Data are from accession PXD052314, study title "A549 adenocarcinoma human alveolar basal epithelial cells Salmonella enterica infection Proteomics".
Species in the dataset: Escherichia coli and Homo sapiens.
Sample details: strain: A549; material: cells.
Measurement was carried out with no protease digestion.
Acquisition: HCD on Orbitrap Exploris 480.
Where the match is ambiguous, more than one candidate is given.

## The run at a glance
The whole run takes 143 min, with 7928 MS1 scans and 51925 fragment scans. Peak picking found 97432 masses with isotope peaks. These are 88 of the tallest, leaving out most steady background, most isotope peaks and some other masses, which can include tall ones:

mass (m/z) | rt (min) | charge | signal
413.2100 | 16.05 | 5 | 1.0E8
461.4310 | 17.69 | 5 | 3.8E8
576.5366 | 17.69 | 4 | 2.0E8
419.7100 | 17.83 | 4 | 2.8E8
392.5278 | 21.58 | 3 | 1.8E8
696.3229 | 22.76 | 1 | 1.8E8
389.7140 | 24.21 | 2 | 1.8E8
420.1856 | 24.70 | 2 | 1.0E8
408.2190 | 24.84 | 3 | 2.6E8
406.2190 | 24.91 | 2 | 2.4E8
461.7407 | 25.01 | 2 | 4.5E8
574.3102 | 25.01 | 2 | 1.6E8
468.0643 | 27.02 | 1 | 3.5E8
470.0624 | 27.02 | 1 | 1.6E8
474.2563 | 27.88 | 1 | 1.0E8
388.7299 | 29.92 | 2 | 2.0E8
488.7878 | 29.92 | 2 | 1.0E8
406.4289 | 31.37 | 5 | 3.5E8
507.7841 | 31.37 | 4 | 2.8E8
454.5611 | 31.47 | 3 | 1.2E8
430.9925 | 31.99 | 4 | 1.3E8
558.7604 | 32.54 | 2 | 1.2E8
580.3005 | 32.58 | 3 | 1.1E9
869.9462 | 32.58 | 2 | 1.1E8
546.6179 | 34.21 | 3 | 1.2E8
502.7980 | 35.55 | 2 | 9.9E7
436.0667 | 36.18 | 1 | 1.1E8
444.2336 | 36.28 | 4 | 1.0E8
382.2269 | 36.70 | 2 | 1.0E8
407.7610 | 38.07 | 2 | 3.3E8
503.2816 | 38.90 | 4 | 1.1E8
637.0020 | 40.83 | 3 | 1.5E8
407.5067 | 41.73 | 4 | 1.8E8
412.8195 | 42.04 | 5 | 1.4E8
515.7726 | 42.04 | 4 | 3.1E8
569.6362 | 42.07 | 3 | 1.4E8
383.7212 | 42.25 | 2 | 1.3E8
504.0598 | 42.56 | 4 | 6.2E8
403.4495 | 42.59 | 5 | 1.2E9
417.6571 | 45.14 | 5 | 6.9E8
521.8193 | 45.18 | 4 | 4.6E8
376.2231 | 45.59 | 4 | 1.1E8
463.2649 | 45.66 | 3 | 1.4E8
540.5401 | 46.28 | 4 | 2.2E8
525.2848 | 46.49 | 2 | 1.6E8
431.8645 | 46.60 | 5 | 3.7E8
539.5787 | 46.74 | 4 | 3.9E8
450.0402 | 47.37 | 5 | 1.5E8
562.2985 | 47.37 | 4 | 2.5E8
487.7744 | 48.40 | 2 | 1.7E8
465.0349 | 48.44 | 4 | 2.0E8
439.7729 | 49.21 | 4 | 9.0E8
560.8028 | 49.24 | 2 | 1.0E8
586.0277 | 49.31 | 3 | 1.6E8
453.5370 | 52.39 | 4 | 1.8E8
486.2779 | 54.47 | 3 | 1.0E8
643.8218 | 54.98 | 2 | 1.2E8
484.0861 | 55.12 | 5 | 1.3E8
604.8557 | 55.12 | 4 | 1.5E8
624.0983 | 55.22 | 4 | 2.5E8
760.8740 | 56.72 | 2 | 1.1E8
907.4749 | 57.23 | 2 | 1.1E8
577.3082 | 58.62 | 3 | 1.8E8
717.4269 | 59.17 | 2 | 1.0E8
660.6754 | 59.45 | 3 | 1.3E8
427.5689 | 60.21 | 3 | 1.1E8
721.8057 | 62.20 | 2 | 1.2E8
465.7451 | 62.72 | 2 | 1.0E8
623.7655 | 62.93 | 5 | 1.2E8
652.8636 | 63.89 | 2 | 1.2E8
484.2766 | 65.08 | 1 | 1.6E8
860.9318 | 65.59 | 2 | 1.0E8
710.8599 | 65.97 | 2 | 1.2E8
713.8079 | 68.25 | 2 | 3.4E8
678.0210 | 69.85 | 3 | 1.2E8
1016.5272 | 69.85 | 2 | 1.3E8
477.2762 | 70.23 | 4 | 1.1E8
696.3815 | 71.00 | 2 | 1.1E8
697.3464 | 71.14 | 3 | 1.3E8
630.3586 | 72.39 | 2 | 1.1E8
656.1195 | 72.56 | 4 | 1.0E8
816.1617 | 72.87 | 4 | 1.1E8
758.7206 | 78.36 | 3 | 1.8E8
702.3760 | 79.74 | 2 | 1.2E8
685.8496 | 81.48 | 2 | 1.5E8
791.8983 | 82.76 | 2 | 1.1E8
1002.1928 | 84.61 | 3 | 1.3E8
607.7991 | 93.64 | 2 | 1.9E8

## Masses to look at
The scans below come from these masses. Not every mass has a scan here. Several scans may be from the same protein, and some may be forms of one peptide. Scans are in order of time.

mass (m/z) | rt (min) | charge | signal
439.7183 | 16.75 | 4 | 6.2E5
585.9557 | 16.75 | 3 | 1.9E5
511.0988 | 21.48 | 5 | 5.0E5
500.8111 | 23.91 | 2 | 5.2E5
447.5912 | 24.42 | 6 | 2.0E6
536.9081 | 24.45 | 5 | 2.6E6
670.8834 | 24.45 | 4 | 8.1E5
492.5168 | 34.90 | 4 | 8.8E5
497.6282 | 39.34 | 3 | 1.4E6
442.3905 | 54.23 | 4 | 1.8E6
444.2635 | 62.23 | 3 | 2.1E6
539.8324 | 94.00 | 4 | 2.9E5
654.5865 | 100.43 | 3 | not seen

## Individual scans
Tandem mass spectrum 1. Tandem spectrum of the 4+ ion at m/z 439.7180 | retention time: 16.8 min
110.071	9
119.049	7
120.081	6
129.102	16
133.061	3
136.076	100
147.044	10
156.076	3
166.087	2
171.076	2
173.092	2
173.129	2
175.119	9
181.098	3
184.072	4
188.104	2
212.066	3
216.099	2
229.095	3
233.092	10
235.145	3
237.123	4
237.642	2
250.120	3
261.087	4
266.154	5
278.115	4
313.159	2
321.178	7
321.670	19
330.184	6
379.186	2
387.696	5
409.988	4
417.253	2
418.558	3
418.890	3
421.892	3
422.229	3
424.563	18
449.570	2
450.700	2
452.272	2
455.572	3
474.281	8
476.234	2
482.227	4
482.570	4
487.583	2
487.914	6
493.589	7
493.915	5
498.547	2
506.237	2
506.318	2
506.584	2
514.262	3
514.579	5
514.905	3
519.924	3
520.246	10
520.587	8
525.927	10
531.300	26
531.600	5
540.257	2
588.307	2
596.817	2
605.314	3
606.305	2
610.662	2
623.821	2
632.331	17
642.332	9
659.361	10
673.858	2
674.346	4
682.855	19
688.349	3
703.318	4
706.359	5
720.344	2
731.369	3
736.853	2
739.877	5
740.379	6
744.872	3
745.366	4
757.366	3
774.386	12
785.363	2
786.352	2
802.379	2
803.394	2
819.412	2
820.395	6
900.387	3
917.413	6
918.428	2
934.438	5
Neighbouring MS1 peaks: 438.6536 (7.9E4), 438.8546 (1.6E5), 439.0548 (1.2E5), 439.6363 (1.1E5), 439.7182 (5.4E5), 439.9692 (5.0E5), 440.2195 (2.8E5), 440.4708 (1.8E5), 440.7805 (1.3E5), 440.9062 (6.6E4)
Matches:
1. YNNTARYVDQGGNKR (firm, 99%)
From: Ribonucleoside-diphosphate reductase large subunit (RRM1, P23921)
Assignments: 136.08: imm. Y, 173.09: int. TA, 175.12: y1, 188.10: int. NT-CO, 216.10: int. NT, 229.10: int. NN, 237.64: y4++, 250.12: a2, 261.09: b2-NH3, 266.15: y5++, 278.12: b2, 321.67: y6-NH3++, 330.18: y6++, 379.19: y7-NH3++, 387.70: y7++, 417.25: y3, 421.89: y11+++, 422.23: y11+++ M+1, 455.57: y12+++, 474.28: y4, 493.59: y13+++, 531.30: y5, 531.60: y14+++, 540.26: b9-H2O++, 588.31: y10-NH3++, 596.82: y10++, 623.82: y11-NH3++, 632.33: y11++, 642.33: y6-NH3, 659.36: y6, 673.86: y12-H2O++, 674.35: y12-NH3++, 682.86: y12++, 703.32: b6-NH3, 720.34: b6, 731.37: y13-NH3++, 739.88: y13++, 740.38: y13++ M+1, 757.37: y7-NH3, 774.39: y7

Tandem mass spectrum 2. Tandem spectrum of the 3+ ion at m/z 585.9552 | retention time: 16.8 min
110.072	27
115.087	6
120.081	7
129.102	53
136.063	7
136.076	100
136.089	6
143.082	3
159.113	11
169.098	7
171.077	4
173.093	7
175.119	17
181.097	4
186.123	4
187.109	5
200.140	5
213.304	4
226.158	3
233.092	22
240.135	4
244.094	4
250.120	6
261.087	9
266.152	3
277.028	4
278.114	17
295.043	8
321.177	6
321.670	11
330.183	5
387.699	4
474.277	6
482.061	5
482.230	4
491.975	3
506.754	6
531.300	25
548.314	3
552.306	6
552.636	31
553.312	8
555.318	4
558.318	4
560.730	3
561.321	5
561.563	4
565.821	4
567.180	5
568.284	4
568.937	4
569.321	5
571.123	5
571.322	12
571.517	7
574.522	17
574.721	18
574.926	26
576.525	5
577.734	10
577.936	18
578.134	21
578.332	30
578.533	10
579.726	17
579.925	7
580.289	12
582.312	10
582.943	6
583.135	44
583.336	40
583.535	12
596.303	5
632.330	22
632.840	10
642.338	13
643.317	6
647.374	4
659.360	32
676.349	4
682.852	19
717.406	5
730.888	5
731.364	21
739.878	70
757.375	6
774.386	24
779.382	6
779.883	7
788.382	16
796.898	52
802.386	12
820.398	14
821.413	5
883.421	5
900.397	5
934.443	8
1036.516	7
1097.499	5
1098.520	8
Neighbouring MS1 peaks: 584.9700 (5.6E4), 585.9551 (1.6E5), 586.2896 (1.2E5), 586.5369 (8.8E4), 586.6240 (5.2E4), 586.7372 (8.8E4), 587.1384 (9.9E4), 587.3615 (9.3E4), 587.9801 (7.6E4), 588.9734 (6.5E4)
The same neutral mass as scan 1, in a different charge state and at about the same time. Recurring here: scan 1's y5++, y6, y6++, y7, y7++, y11++, y12++ and y13++.
Matches:
1. YNNTARYVDQGGNKR (firm, 99%)
From: Ribonucleoside-diphosphate reductase large subunit (RRM1, P23921)
Assignments: 136.08: imm. Y, 173.09: int. TA, 175.12: y1, 244.09: int. DQ, 250.12: a2, 261.09: b2-NH3, 266.15: y5++, 278.11: b2, 321.67: y6-NH3++, 330.18: y6++, 387.70: y7++, 474.28: y4, 531.30: y5, 632.33: y11++, 642.34: y6-NH3, 659.36: y6, 682.85: y12++, 731.36: y13-NH3++, 739.88: y13++, 774.39: y7, 788.38: y14-NH3++, 796.90: y14++, 1036.52: y9, 1097.50: b9

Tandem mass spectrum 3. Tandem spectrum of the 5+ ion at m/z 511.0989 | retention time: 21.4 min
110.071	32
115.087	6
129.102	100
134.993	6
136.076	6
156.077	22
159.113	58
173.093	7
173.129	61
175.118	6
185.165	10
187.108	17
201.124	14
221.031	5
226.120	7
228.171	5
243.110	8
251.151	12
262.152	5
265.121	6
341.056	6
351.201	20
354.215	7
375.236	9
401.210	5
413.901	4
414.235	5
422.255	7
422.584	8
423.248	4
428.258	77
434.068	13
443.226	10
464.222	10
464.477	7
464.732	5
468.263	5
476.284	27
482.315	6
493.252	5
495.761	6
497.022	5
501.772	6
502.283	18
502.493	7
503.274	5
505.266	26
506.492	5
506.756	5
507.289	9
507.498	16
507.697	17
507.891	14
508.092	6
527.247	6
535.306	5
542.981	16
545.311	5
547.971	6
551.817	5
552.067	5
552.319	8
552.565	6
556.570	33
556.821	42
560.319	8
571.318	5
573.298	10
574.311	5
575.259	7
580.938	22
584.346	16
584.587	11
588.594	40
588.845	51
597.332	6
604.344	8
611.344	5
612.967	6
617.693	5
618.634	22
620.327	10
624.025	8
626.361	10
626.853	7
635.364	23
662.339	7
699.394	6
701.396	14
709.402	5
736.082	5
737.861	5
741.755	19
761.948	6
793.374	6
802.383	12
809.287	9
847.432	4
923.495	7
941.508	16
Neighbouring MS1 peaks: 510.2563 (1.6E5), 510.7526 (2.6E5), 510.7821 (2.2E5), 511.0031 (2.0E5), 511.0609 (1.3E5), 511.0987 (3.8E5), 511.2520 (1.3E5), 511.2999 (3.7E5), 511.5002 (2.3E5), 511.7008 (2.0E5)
Matches:
1. TVKPGAKKDTKDSRPKLPQTLSR (firm, 99%)
From: Anterior gradient protein 2 homolog (AGR2, O95994)
Assignments: 173.13: a2, 175.12: y1, 201.12: b2, 226.12: int. PGA, 262.15: y2, 351.20: y6++, 354.22: int. KPGA, 375.24: y3, 428.26: y11+++, 476.28: y4, 507.50: precursor-H2O^5, 507.70: precursor-NH3^5, 542.98: y14+++, 597.33: int. PGAKKD, 604.34: y5, 617.69: b17+++, 624.03: y16+++, 626.36: b12-H2O++, 626.85: b12-NH3++, 635.36: b12++, 699.39: y12++, 701.40: y6, 709.40: y19+++, 741.76: y20+++

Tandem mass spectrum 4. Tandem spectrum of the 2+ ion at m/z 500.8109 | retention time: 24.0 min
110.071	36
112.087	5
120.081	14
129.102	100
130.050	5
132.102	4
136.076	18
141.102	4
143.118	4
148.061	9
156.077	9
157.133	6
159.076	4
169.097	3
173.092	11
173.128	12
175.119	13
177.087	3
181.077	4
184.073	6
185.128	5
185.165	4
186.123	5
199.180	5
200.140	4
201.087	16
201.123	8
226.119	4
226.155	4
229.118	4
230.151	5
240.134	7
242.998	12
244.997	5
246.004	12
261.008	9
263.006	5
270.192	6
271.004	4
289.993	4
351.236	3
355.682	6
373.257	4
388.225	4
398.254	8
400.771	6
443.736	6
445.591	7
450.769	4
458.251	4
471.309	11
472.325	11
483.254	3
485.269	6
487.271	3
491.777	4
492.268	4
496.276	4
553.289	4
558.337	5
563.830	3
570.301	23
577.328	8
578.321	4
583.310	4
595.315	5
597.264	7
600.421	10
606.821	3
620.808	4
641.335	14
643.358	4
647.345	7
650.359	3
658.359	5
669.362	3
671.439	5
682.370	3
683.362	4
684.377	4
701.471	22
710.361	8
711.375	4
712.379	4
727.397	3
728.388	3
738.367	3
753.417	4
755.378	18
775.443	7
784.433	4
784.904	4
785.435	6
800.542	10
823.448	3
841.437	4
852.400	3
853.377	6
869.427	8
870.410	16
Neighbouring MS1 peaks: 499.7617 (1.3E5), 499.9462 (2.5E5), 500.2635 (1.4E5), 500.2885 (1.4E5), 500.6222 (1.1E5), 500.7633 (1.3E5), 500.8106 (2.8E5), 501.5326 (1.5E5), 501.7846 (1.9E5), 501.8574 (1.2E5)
Matches:
1. AEVTKVVVR (good, 90%)
From: Ribonucleoside-diphosphate reductase large subunit (RRM1, P23921)
Assignments: 112.09: imm. R-NH3, 173.09: a2, 175.12: y1, 201.09: b2, 351.24: y6++, 373.26: y3, 400.77: y7++, 472.33: y4, 600.42: y5, 701.47: y6, 800.54: y7

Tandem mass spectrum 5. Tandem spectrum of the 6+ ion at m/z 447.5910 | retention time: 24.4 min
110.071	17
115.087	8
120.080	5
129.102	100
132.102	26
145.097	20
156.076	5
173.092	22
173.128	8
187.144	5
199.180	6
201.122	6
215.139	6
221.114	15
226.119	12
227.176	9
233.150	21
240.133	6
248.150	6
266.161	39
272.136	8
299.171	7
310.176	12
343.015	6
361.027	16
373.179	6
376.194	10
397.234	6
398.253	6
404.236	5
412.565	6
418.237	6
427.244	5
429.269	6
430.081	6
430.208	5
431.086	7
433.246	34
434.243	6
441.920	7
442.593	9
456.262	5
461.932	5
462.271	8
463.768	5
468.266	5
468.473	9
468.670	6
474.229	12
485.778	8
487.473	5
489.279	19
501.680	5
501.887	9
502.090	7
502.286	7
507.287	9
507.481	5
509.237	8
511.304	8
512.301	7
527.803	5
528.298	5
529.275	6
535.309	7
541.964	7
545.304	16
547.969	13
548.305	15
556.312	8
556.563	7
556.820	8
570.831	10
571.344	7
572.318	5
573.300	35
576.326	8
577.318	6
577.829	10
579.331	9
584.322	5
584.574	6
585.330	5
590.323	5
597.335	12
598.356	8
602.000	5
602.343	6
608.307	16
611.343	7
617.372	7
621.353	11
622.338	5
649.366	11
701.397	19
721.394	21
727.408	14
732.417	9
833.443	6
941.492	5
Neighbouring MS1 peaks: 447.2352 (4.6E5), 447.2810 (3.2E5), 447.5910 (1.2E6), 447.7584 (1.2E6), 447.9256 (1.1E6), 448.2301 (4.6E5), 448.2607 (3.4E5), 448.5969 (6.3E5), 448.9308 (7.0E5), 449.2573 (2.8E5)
Matches:
1. RDTTVKPGAKKDTKDSRPKLPQTL (firm, 99%)
From: Anterior gradient protein 2 homolog (AGR2, O95994)
Assignments: 132.10: y1, 215.14: y2-H2O, 226.12: int. PGA, 233.15: y2, 272.14: b2, 373.18: b3, 433.25: b12+++, 461.93: y12+++, 462.27: y12+++ M+1, 474.23: b4, 527.80: b10++, 545.30: a5, 547.97: b15+++, 548.31: b15+++ M+1, 571.34: y5, 573.30: b5, 577.83: y10++, 597.34: int. PGAKKD, 649.37: b12++, 701.40: b6

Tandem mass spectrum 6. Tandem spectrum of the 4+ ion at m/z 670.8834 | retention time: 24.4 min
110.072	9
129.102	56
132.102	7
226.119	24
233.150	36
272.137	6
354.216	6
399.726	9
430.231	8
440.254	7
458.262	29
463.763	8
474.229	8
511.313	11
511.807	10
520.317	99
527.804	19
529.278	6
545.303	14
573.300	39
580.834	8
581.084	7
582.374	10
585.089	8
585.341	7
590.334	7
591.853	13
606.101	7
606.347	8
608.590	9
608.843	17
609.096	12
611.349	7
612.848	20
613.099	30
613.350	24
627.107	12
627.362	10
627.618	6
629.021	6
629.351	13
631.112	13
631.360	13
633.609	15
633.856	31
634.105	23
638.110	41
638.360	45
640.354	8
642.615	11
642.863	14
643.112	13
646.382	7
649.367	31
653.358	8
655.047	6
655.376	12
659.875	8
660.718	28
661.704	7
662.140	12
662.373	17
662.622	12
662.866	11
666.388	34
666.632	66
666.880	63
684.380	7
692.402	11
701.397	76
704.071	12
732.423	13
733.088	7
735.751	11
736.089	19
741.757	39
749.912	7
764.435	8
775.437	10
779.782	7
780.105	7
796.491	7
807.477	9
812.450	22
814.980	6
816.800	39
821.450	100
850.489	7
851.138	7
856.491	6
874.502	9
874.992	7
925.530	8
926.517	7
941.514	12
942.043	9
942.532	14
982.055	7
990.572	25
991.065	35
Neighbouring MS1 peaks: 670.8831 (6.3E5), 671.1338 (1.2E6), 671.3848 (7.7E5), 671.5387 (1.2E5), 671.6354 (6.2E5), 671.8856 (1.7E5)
The same neutral mass as scan 5, at another charge and at about the same time. Recurring here: that scan's b2, b4, b5, b6, b10++, b12++, y1 and y2.
Matches:
1. RDTTVKPGAKKDTKDSRPKLPQTL (firm, 99%)
From: Anterior gradient protein 2 homolog (AGR2, O95994)
Assignments: 132.10: y1, 226.12: int. PQ, 233.15: y2, 272.14: b2, 354.22: int. KPGA, 399.73: b7++, 440.25: y4-H2O, 458.26: y4, 463.76: b9++, 474.23: b4, 511.31: y9-H2O++, 511.81: y9-NH3++, 520.32: y9++, 527.80: b10++, 545.30: a5, 573.30: b5, 591.85: b11++, 629.02: b17+++, 629.35: b17+++ M+1, 640.35: b12-H2O++, 649.37: b12++, 660.72: y18+++, 666.39: precursor-H2O++++, 666.63: precursor-NH3++++, 666.88: precursor-NH3++++ M+1, 684.38: b6-NH3, 692.40: y12++, 701.40: b6, 704.07: b19+++, 741.76: b20+++, 749.91: y13++, 796.49: y7, 812.45: b15-H2O++, 816.80: b22+++, 821.45: b15++, 850.49: b23+++, 926.52: b9, 942.04: y17++, 982.06: y18-NH3++, 990.57: y18++, 991.07: y18++ M+1

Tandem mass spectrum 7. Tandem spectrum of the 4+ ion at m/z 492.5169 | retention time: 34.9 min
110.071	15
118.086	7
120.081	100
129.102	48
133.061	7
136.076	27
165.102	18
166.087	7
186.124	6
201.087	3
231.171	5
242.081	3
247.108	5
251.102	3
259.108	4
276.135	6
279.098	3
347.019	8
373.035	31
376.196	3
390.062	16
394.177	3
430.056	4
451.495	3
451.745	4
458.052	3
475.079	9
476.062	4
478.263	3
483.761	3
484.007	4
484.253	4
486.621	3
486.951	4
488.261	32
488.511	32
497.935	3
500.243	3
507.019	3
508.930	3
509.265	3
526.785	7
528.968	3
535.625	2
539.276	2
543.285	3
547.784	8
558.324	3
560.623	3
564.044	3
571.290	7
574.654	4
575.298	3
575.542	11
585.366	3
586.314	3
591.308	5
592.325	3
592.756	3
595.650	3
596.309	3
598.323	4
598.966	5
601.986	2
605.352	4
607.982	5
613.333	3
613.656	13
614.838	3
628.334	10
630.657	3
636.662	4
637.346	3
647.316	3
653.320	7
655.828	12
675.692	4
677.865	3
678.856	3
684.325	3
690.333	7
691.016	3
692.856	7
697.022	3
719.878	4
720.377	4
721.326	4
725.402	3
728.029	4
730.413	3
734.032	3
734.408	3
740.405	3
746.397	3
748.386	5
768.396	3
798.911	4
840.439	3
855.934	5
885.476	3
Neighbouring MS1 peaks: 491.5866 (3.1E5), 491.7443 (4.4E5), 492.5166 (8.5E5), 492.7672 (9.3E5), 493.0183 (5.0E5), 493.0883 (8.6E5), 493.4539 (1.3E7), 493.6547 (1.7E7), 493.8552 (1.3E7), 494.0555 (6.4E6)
Matches:
1. KKNTGKEEQRARDLFF (firm, 99%)
From: Ribonucleoside-diphosphate reductase large subunit (RRM1, P23921)
Assignments: 120.08: imm. F, 129.10: b2++, 166.09: y1, 186.12: b3++, 376.20: y6-NH3++, 488.26: precursor-NH3++++, 488.51: precursor-NH3++++ M+1, 526.79: y8++, 591.31: y9++, 613.66: y15+++, 647.32: y10-NH3++, 655.83: y10++, 719.88: y11++, 720.38: y11++ M+1, 748.39: y12++, 798.91: y13++, 855.93: y14++

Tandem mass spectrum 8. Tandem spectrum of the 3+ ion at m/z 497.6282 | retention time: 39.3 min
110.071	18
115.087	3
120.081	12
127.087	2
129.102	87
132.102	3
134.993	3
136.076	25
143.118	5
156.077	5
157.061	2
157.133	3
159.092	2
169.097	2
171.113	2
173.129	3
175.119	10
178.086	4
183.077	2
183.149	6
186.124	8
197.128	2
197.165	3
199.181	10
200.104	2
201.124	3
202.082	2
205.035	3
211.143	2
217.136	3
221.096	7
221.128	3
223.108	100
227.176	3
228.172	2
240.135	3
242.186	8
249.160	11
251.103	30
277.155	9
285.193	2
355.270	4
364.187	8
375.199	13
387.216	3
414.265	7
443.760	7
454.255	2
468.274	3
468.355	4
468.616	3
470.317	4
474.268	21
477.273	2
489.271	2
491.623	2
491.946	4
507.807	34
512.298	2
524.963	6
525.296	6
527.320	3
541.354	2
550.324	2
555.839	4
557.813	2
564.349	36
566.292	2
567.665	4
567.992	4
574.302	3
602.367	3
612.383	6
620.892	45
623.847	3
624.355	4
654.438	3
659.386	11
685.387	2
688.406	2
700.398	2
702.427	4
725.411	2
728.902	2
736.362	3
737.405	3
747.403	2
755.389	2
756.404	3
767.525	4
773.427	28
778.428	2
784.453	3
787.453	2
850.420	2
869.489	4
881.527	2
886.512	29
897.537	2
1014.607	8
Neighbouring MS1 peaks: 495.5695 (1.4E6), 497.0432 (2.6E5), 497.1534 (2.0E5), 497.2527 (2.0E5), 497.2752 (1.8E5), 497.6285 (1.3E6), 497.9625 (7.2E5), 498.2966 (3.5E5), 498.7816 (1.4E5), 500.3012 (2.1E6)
Matches:
1. SYLLKINGKVAER (firm, 99%)
From: Ribonucleoside-diphosphate reductase large subunit (RRM1, P23921)
Assignments: 136.08: imm. Y, 143.12: int. VA-CO, 171.11: int. VA, 175.12: y1, 186.12: int. GK, 199.18: int. LL-CO, 223.11: a2, 227.18: int. LL, 228.17: int. KV, 242.19: int. LK, 249.16: int. YL-CO, 251.10: b2, 277.16: int. YL, 285.19: int. GKV, 355.27: int. LLK, 364.19: b3, 375.20: y3, 387.22: y7++, 414.27: y11+++, 443.76: y8++, 468.36: int. LLKI, 468.62: y12+++, 474.27: y4, 477.27: b4, 491.62: precursor-H2O+++, 507.81: y9++, 555.84: y10-NH3++, 564.35: y10++, 602.37: y5, 612.38: y11-NH3++, 620.89: y11++, 659.39: y6, 702.43: y12++, 756.40: y7-NH3, 773.43: y7, 869.49: y8-NH3, 886.51: y8, 1014.61: y9

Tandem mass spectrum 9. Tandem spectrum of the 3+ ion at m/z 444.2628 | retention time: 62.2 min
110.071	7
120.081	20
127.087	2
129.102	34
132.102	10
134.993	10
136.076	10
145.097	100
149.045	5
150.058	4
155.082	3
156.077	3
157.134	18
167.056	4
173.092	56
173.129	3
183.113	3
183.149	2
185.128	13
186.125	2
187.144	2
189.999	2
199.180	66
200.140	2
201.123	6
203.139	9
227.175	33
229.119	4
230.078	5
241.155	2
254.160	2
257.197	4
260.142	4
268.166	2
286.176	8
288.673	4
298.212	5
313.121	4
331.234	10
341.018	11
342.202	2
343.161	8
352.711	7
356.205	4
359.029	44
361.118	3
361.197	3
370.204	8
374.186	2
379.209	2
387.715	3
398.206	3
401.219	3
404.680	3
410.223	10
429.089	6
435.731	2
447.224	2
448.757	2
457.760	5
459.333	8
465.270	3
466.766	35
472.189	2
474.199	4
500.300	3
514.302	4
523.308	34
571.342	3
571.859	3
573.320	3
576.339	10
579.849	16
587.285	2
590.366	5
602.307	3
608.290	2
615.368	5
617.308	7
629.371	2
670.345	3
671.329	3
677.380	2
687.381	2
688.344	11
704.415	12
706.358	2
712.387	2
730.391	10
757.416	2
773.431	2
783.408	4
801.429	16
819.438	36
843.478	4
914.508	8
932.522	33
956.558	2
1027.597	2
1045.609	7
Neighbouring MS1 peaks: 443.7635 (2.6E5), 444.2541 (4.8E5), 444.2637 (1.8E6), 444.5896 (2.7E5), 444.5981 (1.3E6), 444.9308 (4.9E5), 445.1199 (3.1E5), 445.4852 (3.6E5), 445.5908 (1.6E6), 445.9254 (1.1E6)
Matches:
1. TALLLDNMKKAL (firm, 99%)
From: Anterior gradient protein 2 homolog (AGR2, O95994)
Assignments: 132.10: y1, 145.10: a2, 155.08: b2-H2O, 173.09: b2, 185.13: y2-H2O, 199.18: int. LL-CO, 200.14: int. KA, 201.12: int. LD-CO, 203.14: y2, 227.18: int. LL, 229.12: int. LD, 230.08: int. DN, 257.20: int. KK, 260.14: int. MK, 268.17: b3-H2O, 286.18: b3, 298.21: int. ALL, 331.23: y3, 342.20: int. LLD, 343.16: int. LDN, 352.71: y6++, 361.12: int. DNM, 374.19: int. NMK, 401.22: y7-H2O++, 410.22: y7++, 457.76: y8-H2O++, 459.33: y4, 466.77: y8++, 474.20: int. LDNM, 514.30: y9-H2O++, 523.31: y9++, 571.34: y10-NH3++, 579.85: y10++, 590.37: y5, 615.37: y11++, 687.38: y6-NH3, 704.42: y6, 801.43: y7-H2O, 819.44: y7, 914.51: y8-H2O, 932.52: y8, 1027.60: y9-H2O, 1045.61: y9

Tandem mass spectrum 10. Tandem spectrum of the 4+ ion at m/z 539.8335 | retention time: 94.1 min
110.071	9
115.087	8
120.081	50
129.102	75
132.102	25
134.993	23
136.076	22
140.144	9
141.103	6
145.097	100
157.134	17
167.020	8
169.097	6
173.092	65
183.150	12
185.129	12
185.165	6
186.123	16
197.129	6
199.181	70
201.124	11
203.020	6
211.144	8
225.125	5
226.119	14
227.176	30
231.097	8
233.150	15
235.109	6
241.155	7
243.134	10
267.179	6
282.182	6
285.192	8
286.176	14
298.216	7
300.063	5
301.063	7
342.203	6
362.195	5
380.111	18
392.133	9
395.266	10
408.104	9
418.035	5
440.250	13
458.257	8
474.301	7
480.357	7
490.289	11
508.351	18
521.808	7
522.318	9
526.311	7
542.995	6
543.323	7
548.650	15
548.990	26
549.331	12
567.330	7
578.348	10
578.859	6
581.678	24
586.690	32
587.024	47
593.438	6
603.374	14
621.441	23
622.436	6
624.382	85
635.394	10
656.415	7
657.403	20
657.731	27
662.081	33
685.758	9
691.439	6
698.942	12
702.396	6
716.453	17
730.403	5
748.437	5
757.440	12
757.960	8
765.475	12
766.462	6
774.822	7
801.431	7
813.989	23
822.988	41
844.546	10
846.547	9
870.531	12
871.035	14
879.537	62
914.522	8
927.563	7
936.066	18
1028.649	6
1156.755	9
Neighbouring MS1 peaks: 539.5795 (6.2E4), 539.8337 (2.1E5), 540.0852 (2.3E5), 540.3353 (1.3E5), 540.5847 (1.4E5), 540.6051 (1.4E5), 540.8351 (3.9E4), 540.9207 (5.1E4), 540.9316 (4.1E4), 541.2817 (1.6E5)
Against scan 9, the neutral mass is about 825.54 Da heavier. Recurring here: that scan's b2, b3 and y1. Moved by the same mass, divided by the ion's charge: that scan's y3 to 1156.76 (y10 here), y6++ to 765.48 (y13++ here), y7++ to 822.99 (y14++ here), y8++ to 879.54 (y15++ here), y9++ to 936.07 (y16++ here).
Matches:
1. TALLLDNMKKALKLLKTEL (firm, 99%)
From: Anterior gradient protein 2 homolog (AGR2, O95994)
Assignments: 132.10: y1, 145.10: a2, 157.13: int. AL-CO, 173.09: b2, 185.13: int. AL, 199.18: int. LL-CO, 227.18: int. LL, 231.10: int. TE, 243.13: y2-H2O, 286.18: b3, 342.20: int. LLD, 362.20: y3, 490.29: y4, 548.99: y14+++, 586.69: y15+++, 587.02: y15+++ M+1, 603.37: y5, 624.38: y16+++, 662.08: y17+++, 685.76: y18+++, 716.45: y6, 765.48: y13++, 813.99: y14-H2O++, 822.99: y14++, 844.55: y7, 870.53: y15-H2O++, 871.04: y15-H2O++ M+1, 879.54: y15++, 927.56: y16-NH3++, 936.07: y16++, 1156.76: y10

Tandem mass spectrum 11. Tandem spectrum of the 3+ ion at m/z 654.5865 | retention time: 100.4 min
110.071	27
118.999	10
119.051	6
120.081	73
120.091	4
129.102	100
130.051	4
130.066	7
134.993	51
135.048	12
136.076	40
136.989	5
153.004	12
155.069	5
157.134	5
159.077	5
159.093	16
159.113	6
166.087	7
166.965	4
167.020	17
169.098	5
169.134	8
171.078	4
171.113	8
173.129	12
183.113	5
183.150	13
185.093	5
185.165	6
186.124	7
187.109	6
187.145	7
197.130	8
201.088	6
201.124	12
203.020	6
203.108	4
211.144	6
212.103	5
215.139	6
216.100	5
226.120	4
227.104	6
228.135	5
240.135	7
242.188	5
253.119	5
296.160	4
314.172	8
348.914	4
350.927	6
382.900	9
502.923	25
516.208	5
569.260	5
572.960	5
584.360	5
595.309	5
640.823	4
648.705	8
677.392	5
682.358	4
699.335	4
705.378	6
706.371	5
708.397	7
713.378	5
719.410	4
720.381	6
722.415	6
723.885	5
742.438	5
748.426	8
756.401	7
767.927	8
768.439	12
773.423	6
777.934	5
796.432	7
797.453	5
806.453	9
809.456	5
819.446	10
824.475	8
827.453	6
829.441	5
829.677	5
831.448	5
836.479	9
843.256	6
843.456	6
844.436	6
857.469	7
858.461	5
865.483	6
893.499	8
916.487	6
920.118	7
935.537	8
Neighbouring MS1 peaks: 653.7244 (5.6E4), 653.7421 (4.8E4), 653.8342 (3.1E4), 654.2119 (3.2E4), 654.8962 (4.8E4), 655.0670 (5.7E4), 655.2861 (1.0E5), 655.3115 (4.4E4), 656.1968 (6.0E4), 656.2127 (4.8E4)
Matches: unassigned

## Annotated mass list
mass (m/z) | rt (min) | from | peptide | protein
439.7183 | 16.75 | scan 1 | YNNTARYVDQGGNKR | RRM1
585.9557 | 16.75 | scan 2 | YNNTARYVDQGGNKR | RRM1
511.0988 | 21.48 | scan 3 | TVKPGAKKDTKDSRPKLPQTLSR | AGR2
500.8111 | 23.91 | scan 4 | AEVTKVVVR | RRM1
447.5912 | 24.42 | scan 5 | RDTTVKPGAKKDTKDSRPKLPQTL | AGR2
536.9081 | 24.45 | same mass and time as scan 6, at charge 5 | RDTTVKPGAKKDTKDSRPKLPQTL | AGR2
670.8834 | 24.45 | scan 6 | RDTTVKPGAKKDTKDSRPKLPQTL | AGR2
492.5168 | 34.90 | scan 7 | KKNTGKEEQRARDLFF | RRM1
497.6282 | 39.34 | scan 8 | SYLLKINGKVAER | RRM1
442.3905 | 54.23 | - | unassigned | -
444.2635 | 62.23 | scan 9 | TALLLDNMKKAL | AGR2
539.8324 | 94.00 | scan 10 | TALLLDNMKKALKLLKTEL | AGR2
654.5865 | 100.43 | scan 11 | unassigned | -

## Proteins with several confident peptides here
- Scans 1, 2, 4, 7 and 8: 4 peptides of Ribonucleoside-diphosphate reductase large subunit (RRM1, P23921). These scans cover residues 154-166, 279-293, 315-330 and 467-475 of its 792 residues.
- Scans 3, 5, 6, 9 and 10: 4 peptides of Anterior gradient protein 2 homolog (AGR2, O95994). These scans cover residues 21-46 and 157-175 of its 175 residues.